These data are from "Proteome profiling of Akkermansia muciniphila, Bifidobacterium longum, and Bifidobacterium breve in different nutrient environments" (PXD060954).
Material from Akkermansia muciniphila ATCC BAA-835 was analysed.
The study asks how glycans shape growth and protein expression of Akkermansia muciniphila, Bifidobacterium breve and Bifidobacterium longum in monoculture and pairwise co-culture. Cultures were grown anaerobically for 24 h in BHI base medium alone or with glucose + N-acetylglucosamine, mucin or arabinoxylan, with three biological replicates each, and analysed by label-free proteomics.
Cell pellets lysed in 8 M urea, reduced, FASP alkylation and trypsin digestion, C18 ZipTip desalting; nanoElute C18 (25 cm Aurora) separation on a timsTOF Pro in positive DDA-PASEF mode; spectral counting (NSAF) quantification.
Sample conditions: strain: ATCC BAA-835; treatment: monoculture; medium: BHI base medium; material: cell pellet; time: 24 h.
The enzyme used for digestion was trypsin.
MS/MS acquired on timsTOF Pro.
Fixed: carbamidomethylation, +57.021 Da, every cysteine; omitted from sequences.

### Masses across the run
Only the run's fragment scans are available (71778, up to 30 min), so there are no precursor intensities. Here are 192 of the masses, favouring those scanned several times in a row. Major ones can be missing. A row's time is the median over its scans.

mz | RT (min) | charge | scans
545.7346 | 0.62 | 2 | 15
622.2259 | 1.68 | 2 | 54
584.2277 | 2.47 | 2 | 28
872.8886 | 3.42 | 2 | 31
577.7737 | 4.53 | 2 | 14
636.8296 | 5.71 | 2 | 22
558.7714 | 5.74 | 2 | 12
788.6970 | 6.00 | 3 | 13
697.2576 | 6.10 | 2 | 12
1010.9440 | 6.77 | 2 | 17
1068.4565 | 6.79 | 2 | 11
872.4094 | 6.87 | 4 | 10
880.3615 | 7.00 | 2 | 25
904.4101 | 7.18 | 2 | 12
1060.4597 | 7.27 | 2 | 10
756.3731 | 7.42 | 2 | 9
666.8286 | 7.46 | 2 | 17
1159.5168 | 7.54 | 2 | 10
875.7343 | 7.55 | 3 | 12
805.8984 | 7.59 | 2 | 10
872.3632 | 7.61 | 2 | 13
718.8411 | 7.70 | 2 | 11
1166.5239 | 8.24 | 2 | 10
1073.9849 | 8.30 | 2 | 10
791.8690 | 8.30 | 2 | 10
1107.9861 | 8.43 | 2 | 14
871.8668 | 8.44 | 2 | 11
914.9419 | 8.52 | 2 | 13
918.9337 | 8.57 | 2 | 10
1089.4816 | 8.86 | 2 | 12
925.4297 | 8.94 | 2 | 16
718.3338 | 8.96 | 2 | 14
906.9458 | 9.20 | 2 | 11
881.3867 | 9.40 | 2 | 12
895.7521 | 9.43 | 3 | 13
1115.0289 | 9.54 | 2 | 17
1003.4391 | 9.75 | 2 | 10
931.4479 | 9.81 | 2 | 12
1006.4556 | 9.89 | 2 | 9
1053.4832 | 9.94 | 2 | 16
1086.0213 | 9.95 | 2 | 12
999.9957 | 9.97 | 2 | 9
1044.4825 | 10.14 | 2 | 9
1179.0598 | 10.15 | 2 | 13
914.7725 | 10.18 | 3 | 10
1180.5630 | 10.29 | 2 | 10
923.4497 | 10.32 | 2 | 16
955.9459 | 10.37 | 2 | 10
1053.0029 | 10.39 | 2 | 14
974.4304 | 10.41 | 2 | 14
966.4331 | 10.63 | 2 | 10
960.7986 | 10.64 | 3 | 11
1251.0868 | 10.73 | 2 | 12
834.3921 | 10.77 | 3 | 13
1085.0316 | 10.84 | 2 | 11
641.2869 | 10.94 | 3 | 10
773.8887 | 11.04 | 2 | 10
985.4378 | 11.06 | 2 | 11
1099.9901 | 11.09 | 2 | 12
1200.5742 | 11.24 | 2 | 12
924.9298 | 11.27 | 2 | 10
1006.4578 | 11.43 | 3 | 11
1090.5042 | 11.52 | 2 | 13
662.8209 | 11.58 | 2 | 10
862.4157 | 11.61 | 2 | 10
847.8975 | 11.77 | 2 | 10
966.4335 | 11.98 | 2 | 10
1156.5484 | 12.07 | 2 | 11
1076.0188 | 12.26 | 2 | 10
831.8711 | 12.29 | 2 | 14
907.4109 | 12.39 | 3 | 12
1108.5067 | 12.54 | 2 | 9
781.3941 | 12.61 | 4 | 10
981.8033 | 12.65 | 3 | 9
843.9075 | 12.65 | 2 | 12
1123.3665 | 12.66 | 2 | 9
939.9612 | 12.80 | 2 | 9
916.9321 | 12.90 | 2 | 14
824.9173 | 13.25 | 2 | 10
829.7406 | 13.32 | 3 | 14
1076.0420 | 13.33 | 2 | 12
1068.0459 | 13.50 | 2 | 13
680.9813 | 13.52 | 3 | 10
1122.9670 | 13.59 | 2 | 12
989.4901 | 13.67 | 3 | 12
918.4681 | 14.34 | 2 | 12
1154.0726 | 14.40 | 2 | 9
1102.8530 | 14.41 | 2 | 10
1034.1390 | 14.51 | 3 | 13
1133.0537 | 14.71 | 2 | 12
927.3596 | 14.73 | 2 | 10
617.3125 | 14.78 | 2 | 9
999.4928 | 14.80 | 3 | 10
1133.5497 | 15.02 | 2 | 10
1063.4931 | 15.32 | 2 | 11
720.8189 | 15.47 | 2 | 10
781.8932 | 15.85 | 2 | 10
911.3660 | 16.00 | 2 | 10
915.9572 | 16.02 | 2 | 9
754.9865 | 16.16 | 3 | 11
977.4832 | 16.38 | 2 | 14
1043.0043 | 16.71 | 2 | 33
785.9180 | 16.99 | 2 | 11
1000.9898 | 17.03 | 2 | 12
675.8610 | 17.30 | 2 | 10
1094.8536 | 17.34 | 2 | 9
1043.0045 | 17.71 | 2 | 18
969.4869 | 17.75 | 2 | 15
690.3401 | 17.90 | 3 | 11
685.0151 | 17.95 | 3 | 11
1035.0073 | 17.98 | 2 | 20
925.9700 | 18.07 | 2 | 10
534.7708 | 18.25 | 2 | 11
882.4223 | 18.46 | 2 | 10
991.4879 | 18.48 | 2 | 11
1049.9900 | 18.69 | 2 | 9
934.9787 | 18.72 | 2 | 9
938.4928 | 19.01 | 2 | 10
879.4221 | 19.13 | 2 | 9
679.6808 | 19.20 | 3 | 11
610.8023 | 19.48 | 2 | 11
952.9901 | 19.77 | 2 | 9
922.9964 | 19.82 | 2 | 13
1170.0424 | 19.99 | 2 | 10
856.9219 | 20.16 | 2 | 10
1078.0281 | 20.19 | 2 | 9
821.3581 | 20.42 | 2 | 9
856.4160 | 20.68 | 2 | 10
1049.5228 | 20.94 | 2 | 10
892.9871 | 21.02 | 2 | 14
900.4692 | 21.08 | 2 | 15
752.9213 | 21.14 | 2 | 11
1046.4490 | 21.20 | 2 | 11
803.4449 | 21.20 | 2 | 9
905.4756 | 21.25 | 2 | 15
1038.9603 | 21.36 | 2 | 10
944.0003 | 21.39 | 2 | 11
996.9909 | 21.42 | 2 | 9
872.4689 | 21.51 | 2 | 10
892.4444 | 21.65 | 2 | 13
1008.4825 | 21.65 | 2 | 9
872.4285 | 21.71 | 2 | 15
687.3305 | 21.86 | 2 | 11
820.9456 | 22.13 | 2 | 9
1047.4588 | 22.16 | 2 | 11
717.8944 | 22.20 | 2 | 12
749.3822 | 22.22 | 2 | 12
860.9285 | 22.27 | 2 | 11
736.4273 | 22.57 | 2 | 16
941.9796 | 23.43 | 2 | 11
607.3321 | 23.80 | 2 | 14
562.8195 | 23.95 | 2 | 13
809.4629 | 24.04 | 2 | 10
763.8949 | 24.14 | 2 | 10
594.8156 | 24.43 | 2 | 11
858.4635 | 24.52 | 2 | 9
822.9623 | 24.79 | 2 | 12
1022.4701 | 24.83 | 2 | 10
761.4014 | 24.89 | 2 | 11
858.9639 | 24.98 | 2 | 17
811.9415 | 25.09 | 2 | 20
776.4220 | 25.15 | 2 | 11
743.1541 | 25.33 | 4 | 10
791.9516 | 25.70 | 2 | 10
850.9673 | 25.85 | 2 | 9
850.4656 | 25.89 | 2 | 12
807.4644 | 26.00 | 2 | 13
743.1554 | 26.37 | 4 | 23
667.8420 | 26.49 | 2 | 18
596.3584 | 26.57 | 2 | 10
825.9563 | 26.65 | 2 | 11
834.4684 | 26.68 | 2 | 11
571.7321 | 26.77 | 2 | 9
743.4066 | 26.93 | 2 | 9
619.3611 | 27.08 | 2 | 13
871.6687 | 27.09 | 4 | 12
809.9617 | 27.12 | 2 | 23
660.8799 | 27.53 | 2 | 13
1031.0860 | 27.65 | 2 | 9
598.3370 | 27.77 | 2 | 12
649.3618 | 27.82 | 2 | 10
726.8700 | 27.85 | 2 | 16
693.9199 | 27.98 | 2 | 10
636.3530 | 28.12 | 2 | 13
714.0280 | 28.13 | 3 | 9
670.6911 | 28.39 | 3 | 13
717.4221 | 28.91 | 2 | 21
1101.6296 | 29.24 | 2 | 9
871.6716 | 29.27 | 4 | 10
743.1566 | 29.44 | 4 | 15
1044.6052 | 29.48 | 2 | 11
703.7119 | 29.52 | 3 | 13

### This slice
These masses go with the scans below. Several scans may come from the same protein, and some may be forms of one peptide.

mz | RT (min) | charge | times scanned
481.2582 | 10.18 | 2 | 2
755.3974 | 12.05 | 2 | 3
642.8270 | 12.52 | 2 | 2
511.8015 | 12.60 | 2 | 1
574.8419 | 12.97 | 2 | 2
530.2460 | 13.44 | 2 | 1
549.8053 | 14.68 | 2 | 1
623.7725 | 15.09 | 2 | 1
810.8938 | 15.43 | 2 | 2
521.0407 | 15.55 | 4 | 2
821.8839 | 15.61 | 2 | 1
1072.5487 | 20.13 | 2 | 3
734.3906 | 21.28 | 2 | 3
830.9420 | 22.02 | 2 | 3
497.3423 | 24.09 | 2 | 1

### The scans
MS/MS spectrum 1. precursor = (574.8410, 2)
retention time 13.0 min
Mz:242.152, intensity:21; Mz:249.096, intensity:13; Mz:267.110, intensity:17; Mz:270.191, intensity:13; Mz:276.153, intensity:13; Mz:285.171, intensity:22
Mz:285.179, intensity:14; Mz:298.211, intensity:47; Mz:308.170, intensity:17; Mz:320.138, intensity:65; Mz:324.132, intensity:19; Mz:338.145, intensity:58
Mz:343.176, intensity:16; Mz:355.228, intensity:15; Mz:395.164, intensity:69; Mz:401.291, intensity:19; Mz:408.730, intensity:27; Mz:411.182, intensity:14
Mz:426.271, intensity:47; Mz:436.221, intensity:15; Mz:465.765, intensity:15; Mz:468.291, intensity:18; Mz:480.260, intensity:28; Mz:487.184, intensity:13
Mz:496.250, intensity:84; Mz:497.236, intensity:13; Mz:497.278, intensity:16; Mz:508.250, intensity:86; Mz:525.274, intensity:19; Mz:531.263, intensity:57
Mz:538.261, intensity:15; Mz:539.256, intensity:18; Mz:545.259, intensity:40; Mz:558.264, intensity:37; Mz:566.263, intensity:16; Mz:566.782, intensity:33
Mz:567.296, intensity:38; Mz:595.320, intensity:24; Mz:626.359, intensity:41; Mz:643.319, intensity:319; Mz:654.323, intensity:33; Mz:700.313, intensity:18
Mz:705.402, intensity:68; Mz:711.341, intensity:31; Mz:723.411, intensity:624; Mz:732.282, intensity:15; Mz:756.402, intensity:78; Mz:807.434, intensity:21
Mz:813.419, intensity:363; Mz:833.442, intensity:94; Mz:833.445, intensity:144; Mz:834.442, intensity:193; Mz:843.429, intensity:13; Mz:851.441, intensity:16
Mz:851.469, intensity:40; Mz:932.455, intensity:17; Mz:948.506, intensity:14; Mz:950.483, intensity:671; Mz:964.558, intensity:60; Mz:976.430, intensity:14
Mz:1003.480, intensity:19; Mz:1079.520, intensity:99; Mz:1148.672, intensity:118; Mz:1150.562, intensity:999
Interpreted peaks: 468.291 y4; 285.171 y5²⁺; 626.359 y6; 723.411 y7; 851.469 y8; 964.558 y9; 298.211 b3; 426.271 b4; 705.402 y7-H2O; 834.442 y8-NH3; 1148.672 p
What it could be:
1. ALIQPGTLAHK (99%)
Probable second peptide in the scan: AEHGIFGYTR [z=2] - 338.145 b3; 395.164 b4; 496.250 y4; 508.250 b5; 643.319 y5; 756.402 y6; 813.419 y7; 950.483 y8; 1079.520 y9

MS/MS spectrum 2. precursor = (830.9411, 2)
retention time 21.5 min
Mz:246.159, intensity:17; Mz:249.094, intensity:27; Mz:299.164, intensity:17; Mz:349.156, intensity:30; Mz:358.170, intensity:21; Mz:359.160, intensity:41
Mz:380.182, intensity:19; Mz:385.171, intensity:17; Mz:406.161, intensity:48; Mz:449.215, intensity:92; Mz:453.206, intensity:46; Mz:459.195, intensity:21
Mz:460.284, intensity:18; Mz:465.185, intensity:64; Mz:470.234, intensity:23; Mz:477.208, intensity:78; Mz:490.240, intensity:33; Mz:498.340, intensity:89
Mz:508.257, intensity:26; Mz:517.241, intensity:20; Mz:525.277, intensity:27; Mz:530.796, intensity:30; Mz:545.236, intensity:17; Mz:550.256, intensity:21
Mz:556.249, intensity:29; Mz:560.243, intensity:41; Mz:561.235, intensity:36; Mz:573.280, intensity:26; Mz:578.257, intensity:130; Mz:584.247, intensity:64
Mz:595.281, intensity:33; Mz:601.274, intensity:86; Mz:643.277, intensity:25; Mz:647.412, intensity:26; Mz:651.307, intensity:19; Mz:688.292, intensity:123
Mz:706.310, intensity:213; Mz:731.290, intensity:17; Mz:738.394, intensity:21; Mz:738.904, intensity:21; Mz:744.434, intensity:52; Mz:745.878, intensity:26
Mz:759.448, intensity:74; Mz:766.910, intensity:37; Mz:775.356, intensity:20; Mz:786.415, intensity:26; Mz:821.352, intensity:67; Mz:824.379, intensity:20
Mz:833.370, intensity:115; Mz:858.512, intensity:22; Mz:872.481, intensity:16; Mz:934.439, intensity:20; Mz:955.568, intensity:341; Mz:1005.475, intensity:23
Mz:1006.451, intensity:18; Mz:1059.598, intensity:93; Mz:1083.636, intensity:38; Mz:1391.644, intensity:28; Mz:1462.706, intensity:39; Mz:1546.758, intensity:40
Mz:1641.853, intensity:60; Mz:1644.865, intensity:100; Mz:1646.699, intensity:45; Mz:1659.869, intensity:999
Interpreted peaks: 498.340 y4; 759.448 y6; 858.512 y7; 955.568 y8; 1083.636 y9; 738.394 y13²⁺; 766.910 y14²⁺; 349.156 b4; 477.208 b6; 578.257 b7; 706.310 b8; 459.195 b6-H2O; 560.243 b7-H2O; 688.292 b8-H2O; 449.215 a6; 550.256 a7; 358.170 internal GATQ
What it could be:
1. GAGYGATQPVNFPLLR (99%)

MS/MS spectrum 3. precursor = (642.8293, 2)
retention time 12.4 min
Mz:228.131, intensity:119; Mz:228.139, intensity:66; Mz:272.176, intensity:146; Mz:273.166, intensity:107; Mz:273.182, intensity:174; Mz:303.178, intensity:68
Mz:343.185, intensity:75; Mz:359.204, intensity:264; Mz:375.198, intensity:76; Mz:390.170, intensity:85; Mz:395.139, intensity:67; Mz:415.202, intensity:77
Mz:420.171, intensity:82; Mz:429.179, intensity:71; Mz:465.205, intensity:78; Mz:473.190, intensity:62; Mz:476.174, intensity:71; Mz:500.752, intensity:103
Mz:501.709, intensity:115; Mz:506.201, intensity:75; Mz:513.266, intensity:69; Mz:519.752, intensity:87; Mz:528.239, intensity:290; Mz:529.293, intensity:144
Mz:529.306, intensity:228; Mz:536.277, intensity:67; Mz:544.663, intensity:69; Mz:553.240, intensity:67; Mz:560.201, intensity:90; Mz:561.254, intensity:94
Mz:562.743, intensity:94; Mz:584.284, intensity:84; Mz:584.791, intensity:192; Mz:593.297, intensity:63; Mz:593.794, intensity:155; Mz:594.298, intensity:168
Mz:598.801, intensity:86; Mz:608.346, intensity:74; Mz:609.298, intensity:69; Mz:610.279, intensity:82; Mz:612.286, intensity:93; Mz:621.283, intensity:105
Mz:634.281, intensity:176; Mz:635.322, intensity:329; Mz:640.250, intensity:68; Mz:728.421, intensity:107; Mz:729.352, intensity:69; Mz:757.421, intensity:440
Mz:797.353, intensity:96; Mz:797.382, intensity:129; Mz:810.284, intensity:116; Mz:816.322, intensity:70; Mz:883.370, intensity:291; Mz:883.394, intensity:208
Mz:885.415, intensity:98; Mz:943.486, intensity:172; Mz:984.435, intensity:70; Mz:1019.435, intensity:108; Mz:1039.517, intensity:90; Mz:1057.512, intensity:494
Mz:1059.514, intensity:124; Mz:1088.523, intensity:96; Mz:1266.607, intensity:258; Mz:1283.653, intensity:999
Interpreted peaks: 272.176 y2; 359.204 y3; 529.306 y5; 757.421 y7; 943.486 y9; 1057.512 y10; 593.297 y11²⁺; 228.131 b2; 528.239 b5; 1039.517 y10-H2O; 584.284 y11-H2O²⁺; 584.791 y11-NH3²⁺
What it could be:
1. VQNGELDGISPR (99%)

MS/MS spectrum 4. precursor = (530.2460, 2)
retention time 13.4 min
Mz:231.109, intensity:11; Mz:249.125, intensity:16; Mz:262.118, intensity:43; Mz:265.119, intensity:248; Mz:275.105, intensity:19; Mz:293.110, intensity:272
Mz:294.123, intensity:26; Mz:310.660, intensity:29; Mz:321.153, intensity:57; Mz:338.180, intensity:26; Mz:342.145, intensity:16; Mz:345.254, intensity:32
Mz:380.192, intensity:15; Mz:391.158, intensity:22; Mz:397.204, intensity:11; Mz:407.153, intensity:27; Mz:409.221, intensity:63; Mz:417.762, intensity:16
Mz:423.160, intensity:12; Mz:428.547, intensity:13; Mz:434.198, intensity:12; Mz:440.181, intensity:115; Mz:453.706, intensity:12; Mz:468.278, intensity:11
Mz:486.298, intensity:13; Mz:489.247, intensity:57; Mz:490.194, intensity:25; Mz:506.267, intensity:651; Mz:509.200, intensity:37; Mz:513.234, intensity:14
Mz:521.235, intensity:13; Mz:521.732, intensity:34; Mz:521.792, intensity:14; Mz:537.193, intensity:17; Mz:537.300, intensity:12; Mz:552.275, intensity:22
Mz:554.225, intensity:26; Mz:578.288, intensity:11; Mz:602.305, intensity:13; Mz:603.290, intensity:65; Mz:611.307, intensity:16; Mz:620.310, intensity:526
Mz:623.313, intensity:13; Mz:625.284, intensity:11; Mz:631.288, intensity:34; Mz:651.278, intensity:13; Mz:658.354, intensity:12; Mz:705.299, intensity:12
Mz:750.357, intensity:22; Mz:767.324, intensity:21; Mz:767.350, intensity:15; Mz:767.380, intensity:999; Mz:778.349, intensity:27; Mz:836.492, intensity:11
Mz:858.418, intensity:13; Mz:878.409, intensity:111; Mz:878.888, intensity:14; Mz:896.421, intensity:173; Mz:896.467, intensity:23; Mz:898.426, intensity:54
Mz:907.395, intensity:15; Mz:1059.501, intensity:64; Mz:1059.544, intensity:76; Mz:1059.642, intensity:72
Interpreted peaks: 338.180 y2; 409.221 y3; 506.267 y4; 620.310 y5; 310.660 y5²⁺; 767.380 y6; 896.421 y7; 293.110 b2; 440.181 b3; 554.225 b4; 651.278 b5; 321.153 y2-NH3; 489.247 y4-NH3; 603.290 y5-NH3; 750.357 y6-NH3; 878.409 y7-H2O; 275.105 b2-H2O; 537.193 b4-NH3; 705.299 b6-NH3; 265.119 a2; 521.235 p-H2O²⁺; 521.732 p-NH3²⁺; 262.118 internal FN; 391.158 internal EFN
What it could be:
1. YEFNPAYR (99%)

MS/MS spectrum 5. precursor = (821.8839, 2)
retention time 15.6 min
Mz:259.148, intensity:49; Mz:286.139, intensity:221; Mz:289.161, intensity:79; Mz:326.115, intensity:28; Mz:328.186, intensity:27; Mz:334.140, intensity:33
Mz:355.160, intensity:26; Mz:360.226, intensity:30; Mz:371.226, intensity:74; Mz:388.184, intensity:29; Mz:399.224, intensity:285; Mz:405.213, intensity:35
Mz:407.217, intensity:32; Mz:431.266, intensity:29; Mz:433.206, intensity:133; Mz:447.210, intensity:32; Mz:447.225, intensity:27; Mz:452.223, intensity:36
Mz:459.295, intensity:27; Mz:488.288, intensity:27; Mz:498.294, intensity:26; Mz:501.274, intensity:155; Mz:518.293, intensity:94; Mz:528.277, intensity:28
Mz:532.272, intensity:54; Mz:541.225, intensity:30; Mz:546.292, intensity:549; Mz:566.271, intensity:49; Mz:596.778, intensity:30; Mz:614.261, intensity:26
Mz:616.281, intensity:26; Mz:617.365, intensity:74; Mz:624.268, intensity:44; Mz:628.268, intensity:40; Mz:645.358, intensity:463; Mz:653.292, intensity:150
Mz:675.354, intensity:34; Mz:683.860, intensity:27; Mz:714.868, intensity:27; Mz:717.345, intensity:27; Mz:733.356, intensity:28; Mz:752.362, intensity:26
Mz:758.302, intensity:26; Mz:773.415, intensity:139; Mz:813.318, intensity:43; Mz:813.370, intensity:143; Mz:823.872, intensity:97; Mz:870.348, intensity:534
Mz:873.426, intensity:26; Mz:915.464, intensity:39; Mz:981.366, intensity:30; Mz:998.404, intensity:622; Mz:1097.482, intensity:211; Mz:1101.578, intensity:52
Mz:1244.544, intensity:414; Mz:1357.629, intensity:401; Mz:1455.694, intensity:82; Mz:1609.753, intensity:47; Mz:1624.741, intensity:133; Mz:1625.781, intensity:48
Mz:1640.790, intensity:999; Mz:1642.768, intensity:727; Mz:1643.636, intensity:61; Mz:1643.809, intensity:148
Interpreted peaks: 289.161 y2; 452.223 y3; 566.271 y4; 653.292 y5; 813.318 y6; 870.348 y7; 998.404 y8; 1097.482 y9; 1244.544 y10; 1357.629 y11; 286.139 b3; 399.224 b4; 546.292 b5; 645.358 b6; 773.415 b7; 614.261 y10-NH3²⁺; 528.277 b5-H2O; 371.226 a4; 518.293 a5; 617.365 a6; 813.370 p-NH3²⁺; 1642.768 p; 328.186 internal DVI; 360.226 internal VIF; 459.295 internal VIFV; 488.288 internal IFVQ
What it could be:
1. ADVIFVQGCSNYNR (99%)

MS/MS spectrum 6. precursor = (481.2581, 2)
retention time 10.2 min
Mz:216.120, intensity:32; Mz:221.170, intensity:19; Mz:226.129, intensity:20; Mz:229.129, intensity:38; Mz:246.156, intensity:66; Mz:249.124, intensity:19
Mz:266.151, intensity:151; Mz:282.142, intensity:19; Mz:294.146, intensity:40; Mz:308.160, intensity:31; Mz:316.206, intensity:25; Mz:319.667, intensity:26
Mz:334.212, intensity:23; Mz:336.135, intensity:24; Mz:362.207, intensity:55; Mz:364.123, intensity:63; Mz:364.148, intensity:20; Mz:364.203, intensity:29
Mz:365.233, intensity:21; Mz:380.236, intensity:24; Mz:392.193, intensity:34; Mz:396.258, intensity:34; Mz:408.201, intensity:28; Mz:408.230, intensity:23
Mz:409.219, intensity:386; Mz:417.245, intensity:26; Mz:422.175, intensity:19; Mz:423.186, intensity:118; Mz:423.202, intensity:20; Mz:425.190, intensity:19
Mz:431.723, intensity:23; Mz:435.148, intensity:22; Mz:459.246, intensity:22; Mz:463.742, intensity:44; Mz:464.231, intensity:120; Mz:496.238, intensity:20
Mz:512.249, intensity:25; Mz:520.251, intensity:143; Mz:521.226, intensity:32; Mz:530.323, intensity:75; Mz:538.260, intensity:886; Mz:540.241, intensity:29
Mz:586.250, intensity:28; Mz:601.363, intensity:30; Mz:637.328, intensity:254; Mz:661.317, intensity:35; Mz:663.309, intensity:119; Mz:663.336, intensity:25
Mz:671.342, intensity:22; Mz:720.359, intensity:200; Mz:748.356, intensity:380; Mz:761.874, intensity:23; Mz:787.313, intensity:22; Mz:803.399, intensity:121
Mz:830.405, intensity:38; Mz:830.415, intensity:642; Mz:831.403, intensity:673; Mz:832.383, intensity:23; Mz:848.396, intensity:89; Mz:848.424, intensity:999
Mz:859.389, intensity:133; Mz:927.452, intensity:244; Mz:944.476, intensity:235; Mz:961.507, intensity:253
Interpreted peaks: 246.156 y2; 409.219 y3; 538.260 y4; 637.328 y5; 720.359 y6; 848.424 y7; 229.129 y2-NH3; 392.193 y3-NH3; 520.251 y4-H2O; 830.415 y7-H2O; 831.403 y7-NH3; 308.160 b3-NH3; 961.507 p; 364.148 internal EYA
What it could be:
1. IQT[-18.0106]VEYAR (90%)

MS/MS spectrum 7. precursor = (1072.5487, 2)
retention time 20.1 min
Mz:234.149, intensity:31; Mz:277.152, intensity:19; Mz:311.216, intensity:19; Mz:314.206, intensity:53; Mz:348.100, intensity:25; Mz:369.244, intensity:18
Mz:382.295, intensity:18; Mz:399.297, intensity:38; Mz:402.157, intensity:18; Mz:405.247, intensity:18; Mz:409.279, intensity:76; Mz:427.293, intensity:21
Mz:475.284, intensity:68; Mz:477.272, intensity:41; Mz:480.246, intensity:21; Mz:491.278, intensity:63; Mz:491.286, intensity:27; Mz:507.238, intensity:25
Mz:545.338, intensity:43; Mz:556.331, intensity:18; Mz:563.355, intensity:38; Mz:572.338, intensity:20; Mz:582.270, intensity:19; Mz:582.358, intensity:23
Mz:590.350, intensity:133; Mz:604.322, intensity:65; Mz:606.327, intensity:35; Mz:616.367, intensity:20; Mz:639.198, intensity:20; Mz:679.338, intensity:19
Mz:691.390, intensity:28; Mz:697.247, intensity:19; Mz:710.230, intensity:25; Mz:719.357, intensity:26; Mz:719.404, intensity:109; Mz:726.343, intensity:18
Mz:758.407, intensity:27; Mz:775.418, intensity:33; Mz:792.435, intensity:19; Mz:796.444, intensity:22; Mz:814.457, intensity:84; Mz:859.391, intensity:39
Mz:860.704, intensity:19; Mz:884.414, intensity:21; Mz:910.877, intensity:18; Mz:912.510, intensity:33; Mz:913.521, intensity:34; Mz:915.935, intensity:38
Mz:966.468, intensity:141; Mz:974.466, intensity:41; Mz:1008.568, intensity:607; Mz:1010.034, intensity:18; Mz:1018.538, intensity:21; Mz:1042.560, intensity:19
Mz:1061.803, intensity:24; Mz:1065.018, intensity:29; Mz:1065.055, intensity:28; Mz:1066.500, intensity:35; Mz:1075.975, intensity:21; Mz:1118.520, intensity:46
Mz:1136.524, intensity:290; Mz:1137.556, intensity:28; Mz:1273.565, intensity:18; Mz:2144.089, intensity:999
Interpreted peaks: 234.149 y2; 475.284 y4; 604.322 y5; 814.457 y7; 1008.568 y9; 859.391 y15²⁺; 915.935 y16²⁺; 966.468 y17²⁺; 314.206 b3; 427.293 b4; 590.350 b5; 719.404 b6; 1136.524 b10; 796.444 y7-H2O; 409.279 b4-H2O; 572.338 b5-H2O; 758.407 b7-H2O; 1118.520 b10-H2O; 399.297 a4; 2144.089 p; 277.152 internal LY; 405.247 internal PPPI; 491.286 internal LTLY
What it could be:
1. VLTLYEGCEAPPPIEQISK (99%)

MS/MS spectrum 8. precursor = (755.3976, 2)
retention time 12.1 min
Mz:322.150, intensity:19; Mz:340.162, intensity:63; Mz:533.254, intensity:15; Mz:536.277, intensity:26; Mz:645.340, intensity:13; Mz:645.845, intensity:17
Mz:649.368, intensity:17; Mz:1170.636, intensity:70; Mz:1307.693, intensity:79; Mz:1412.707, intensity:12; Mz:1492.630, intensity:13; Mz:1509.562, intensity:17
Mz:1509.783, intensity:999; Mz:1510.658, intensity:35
Interpreted peaks: 533.254 y4; 1170.636 y10; 1307.693 y11; 340.162 b3; 536.277 b5; 649.368 b6; 645.340 y11-H2O²⁺; 645.845 y11-NH3²⁺; 322.150 b3-H2O; 1509.783 p
What it could be:
1. TTHPVISLQEEQK (90%)

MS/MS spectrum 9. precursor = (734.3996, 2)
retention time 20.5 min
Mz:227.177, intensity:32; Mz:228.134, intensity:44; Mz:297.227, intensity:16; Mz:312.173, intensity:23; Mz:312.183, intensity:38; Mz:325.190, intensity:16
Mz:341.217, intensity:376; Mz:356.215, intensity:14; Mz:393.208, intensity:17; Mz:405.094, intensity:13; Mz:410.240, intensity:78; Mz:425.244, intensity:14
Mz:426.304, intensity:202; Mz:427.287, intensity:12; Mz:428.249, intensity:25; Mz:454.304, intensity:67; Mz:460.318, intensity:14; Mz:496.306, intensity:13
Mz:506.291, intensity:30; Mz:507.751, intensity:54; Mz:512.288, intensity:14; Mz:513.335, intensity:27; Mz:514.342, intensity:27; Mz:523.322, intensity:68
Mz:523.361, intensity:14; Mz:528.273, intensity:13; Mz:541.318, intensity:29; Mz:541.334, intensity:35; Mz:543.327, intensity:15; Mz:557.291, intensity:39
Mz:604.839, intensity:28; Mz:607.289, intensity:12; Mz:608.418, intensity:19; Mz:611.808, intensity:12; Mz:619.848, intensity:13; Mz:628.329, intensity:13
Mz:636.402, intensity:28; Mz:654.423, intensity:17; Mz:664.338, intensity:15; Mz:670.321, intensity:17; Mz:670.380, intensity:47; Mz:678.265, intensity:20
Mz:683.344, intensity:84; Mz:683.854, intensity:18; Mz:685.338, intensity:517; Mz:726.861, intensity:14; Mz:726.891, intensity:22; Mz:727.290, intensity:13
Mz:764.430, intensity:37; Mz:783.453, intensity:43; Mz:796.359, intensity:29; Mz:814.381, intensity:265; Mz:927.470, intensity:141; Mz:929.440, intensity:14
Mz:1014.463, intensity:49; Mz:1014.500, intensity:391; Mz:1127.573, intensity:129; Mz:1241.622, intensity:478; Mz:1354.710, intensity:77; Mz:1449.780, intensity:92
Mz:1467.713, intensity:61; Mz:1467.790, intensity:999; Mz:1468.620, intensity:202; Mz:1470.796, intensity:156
Interpreted peaks: 312.173 y2; 685.338 y5; 814.381 y6; 927.470 y7; 1014.500 y8; 507.751 y8²⁺; 1127.573 y9; 1241.622 y10; 1354.710 y11; 227.177 b2; 341.217 b3; 454.304 b4; 541.334 b5; 654.423 b6; 783.453 b7; 796.359 y6-H2O; 523.322 b5-H2O; 636.402 b6-H2O; 426.304 a4; 513.335 a5; 1467.790 p; 228.134 internal IN; 428.249 internal INIS
What it could be:
1. LINISLEPFEHR (99%)

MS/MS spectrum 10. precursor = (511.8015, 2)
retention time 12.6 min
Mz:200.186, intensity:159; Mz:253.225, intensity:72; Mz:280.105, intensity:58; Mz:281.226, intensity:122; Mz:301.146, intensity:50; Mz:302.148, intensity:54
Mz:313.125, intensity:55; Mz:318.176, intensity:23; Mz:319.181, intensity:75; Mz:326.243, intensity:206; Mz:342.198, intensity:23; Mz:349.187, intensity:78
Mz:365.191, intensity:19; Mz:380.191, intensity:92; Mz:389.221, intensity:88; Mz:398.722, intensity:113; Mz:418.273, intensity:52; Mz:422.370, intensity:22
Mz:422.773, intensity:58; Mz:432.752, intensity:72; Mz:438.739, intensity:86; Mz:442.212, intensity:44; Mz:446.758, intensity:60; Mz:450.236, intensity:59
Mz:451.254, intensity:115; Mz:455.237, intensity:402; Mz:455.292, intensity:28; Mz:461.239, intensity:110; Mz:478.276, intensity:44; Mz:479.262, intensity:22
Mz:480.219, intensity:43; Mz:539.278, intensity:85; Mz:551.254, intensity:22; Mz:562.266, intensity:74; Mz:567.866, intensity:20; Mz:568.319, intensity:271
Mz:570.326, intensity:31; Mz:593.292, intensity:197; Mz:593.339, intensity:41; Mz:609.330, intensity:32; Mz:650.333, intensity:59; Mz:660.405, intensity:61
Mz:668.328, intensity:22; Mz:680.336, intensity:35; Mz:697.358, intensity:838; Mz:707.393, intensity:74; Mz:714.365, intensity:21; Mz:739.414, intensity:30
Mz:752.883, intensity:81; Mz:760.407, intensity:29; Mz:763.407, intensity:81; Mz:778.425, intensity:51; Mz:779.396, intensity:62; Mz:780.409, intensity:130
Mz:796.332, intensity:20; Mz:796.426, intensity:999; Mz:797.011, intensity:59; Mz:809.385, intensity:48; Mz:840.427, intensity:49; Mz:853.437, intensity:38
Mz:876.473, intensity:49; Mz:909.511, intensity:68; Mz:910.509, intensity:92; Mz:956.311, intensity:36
Interpreted peaks: 318.176 y3; 455.237 y4; 568.319 y5; 697.358 y6; 349.187 y6²⁺; 796.426 y7; 398.722 y7²⁺; 909.511 y8; 326.243 b3; 455.292 b4; 301.146 y3-NH3; 680.336 y6-NH3; 778.425 y7-H2O; 779.396 y7-NH3; 365.191 internal LHN; 380.191 internal ELH; 479.262 internal VELH
What it could be:
1. LLVELHNGK (99%)

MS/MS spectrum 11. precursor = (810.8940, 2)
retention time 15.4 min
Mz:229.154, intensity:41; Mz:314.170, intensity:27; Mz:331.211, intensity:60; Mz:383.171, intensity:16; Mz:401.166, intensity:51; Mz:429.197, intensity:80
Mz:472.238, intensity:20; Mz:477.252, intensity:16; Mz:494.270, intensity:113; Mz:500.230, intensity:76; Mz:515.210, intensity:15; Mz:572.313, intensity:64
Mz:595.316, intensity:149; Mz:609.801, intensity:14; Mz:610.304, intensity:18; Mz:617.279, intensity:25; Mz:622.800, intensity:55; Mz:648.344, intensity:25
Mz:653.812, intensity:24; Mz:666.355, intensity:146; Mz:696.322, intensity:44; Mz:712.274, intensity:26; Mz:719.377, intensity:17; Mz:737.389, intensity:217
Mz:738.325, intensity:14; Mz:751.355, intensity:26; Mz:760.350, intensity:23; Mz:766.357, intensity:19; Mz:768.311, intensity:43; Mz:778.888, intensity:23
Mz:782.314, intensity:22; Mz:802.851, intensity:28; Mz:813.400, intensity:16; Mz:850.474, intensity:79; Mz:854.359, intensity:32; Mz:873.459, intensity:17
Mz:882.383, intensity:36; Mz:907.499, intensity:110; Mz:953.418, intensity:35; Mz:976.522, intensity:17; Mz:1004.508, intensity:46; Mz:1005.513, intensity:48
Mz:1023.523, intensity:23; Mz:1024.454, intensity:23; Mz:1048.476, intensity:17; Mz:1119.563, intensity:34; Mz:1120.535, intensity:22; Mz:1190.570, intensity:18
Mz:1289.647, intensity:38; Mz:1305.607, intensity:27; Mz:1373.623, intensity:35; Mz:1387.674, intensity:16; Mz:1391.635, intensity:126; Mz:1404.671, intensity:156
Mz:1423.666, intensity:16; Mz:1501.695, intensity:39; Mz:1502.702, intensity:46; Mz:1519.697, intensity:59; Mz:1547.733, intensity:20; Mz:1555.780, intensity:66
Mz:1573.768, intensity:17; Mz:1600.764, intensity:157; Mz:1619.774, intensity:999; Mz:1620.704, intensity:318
Interpreted peaks: nothing assigned
What it could be: none found

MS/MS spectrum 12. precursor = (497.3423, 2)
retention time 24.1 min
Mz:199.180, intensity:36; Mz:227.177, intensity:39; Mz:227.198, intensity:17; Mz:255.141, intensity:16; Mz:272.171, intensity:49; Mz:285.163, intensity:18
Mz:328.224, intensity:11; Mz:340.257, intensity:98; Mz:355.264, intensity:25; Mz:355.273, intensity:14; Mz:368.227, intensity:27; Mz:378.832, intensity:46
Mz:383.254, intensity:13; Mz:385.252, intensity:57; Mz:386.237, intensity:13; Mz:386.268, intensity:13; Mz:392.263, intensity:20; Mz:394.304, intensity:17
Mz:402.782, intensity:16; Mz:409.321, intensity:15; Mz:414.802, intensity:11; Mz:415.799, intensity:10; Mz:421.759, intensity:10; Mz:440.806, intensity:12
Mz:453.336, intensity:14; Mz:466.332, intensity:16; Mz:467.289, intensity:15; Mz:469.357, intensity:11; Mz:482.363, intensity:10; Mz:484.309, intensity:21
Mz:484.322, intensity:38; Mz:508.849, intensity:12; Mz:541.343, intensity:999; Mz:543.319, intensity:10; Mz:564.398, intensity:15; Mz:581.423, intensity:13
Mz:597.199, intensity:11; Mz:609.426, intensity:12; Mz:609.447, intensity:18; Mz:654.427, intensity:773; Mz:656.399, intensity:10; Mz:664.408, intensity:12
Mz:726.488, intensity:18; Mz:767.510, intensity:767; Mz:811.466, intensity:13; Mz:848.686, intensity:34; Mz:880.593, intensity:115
Interpreted peaks: 272.171 y2; 385.252 y3; 484.322 y4; 541.343 y5; 654.427 y6; 767.510 y7; 880.593 y8; 440.806 y8²⁺; 227.177 b2; 340.257 b3; 453.336 b4; 609.426 b6; 255.141 y2-NH3; 368.227 y3-NH3; 467.289 y4-NH3; 199.180 a2
What it could be:
1. ILLLGVLPR (99%)

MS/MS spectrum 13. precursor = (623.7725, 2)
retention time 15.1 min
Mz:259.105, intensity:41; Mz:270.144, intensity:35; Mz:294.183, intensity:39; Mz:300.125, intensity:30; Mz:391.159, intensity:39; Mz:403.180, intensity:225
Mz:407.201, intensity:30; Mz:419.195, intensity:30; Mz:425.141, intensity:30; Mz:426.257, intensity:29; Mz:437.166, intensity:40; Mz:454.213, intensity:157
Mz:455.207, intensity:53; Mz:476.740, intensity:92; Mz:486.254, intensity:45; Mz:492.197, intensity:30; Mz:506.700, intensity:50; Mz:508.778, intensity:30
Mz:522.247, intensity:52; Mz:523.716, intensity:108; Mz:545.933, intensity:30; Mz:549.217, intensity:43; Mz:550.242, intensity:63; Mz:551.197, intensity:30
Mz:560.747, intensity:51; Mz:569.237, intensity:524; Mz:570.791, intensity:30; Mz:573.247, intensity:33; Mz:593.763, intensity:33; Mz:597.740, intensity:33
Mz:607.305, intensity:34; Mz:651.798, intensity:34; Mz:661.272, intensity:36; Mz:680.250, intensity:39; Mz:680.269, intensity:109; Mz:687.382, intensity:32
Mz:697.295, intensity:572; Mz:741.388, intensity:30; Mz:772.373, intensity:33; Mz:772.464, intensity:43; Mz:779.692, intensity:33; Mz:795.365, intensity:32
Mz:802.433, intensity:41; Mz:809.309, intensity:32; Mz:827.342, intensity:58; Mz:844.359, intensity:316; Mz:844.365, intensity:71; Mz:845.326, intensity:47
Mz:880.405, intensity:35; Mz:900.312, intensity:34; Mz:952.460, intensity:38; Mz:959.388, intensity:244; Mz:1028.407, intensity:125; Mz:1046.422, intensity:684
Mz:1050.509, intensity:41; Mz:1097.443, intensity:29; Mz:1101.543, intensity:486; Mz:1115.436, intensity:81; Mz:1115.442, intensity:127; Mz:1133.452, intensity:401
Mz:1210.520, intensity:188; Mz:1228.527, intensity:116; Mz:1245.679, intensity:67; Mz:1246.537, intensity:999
Interpreted peaks: 294.183 y2; 454.213 y3; 569.237 y4; 697.295 y5; 844.365 y6; 959.388 y7; 1046.422 y8; 523.716 y8²⁺; 1133.452 y9; 403.180 b4; 550.242 b5; 680.269 y5-NH3; 827.342 y6-NH3; 1028.407 y8-H2O; 1115.442 y9-H2O; 270.144 b3-H2O; 661.272 b6-NH3; 1246.537 p; 391.159 internal DFQ; 437.166 internal SSDF
What it could be:
1. LSSDFQDCFK (99%)

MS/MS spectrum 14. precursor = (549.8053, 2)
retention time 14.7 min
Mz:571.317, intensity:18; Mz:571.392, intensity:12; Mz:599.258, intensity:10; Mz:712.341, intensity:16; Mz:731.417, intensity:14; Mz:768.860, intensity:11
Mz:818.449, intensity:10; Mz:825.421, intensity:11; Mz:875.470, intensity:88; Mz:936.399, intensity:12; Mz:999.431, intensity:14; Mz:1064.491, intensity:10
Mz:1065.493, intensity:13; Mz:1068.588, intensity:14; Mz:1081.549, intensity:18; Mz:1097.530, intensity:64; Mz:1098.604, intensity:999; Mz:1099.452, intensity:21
Interpreted peaks: nothing assigned
What it could be: no peptide assigned

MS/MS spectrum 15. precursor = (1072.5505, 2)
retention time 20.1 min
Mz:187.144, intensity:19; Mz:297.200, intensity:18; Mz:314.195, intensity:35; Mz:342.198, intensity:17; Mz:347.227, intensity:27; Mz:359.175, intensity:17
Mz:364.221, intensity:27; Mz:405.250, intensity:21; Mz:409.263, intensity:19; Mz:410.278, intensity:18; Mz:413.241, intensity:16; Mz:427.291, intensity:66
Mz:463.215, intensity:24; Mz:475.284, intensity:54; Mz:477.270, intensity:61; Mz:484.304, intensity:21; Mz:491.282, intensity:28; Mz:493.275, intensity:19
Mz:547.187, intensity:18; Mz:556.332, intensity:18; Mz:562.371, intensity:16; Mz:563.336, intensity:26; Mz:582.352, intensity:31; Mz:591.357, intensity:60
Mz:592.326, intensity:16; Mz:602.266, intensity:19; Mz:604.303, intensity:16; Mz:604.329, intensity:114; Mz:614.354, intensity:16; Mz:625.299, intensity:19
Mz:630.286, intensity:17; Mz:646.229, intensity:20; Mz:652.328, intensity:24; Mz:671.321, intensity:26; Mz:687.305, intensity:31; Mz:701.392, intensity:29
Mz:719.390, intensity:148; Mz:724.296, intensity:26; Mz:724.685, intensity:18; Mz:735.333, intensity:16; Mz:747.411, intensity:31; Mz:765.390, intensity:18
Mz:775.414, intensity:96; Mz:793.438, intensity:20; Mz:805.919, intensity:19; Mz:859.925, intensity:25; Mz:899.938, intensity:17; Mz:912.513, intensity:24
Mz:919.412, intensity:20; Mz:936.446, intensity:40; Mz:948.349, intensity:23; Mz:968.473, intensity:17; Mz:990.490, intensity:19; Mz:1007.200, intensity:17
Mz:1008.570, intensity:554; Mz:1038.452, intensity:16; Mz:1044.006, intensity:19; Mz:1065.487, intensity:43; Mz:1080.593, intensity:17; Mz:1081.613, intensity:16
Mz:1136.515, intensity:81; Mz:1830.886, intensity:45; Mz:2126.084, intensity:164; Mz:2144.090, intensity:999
Same precursor as scan 7 and at about the same time. Shared peaks include scan 7's b4, b6, b10, y4, y5 and y9.
Interpreted peaks: 347.227 y3; 475.284 y4; 604.329 y5; 1008.570 y9; 1830.886 y16; 427.291 b4; 719.390 b6; 936.446 b8; 1065.487 b9; 1136.515 b10; 701.392 b6-H2O; 2144.090 p; 405.250 internal PPPI; 463.215 internal LYEG; 491.282 internal LTLY
What it could be:
1. VLTLYEGCEAPPPIEQISK (98%)

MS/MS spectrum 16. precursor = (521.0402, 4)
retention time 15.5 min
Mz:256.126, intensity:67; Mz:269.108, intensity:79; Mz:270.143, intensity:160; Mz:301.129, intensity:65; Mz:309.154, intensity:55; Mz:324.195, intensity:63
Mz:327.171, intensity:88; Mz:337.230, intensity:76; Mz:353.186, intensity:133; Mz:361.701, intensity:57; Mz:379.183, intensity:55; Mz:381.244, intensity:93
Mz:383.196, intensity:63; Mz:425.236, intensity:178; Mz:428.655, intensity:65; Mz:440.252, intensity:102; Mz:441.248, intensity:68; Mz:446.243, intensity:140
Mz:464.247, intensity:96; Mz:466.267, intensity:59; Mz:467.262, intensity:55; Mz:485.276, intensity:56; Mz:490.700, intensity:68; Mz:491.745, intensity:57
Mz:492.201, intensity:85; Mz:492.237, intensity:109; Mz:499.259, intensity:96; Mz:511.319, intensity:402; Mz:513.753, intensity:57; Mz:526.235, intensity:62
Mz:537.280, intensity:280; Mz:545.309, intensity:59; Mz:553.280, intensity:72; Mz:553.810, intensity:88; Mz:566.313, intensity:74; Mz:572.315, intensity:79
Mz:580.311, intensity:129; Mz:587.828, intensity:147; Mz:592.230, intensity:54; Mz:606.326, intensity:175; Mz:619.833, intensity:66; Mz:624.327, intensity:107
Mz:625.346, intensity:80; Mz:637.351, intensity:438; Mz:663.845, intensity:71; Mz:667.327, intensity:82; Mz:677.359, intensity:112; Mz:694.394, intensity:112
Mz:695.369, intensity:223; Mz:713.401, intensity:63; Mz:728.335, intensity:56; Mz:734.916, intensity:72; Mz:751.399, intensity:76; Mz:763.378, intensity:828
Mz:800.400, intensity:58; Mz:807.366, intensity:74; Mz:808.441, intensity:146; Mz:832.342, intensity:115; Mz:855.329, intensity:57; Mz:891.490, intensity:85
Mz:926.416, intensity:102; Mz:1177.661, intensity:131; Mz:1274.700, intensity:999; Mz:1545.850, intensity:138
Interpreted peaks: 537.280 y4; 763.378 y6; 891.490 y7; 446.243 y7²⁺; 637.351 y11²⁺; 425.236 y11³⁺; 256.126 b3; 466.267 b5; 624.327 b7; 695.369 b8; 808.441 b9; 580.311 y10-NH3²⁺; 606.326 b7-H2O; 677.359 b8-H2O; 270.143 internal PAT; 511.319 internal PATLK
What it could be:
1. APSIPASALPATLKPEPHQR (90%)

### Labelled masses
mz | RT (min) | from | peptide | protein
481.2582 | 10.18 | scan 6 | IQT[-18.0106]VEYAR | pyrG
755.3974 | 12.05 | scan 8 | TTHPVISLQEEQK | pyrG
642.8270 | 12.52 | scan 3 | VQNGELDGISPR | Lipolytic protein G-D-S-L family (B2ULI0)
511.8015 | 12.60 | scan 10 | LLVELHNGK | Lipolytic protein G-D-S-L family (B2ULI0)
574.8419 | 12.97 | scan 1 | ALIQPGTLAHK | pyrG
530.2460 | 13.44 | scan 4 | YEFNPAYR | pyrG
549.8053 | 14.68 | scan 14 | unassigned | -
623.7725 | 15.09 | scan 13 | LSSDFQDCFK | Endonuclease/exonuclease/phosphatase domain-containing protein (B2URG6)
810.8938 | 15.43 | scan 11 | unassigned | -
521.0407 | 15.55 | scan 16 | APSIPASALPATLKPEPHQR | Lipolytic protein G-D-S-L family (B2ULI0)
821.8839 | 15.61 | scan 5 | ADVIFVQGCSNYNR | Endonuclease/exonuclease/phosphatase domain-containing protein (B2URG6)
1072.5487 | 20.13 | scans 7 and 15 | VLTLYEGCEAPPPIEQISK | Endonuclease/exonuclease/phosphatase domain-containing protein (B2URG6)
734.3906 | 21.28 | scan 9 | LINISLEPFEHR | Endonuclease/exonuclease/phosphatase domain-containing protein (B2URG6)
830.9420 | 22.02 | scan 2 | GAGYGATQPVNFPLLR | Endonuclease/exonuclease/phosphatase domain-containing protein (B2URG6)
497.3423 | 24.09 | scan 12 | ILLLGVLPR | Lipolytic protein G-D-S-L family (B2ULI0)

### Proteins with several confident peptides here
- Scans 1, 4, 6 and 8: 4 peptides of CTP synthase (pyrG, B2ULX0). These scans cover residues 364-371, 410-422, 438-448 and 463-470 of its 535 residues.
- Scans 2, 5, 7, 9, 13 and 15: 5 peptides of Endonuclease/exonuclease/phosphatase domain-containing protein (Amuc_1226, B2URG6). These scans cover residues 122-140, 143-156, 213-224, 284-293 and 296-311 of its 346 residues.
- Scans 3, 10, 12 and 16: 4 peptides of Lipolytic protein G-D-S-L family (Amuc_1546, B2ULI0). These scans cover residues 21-40, 116-127, 168-176 and 191-199 of its 262 residues.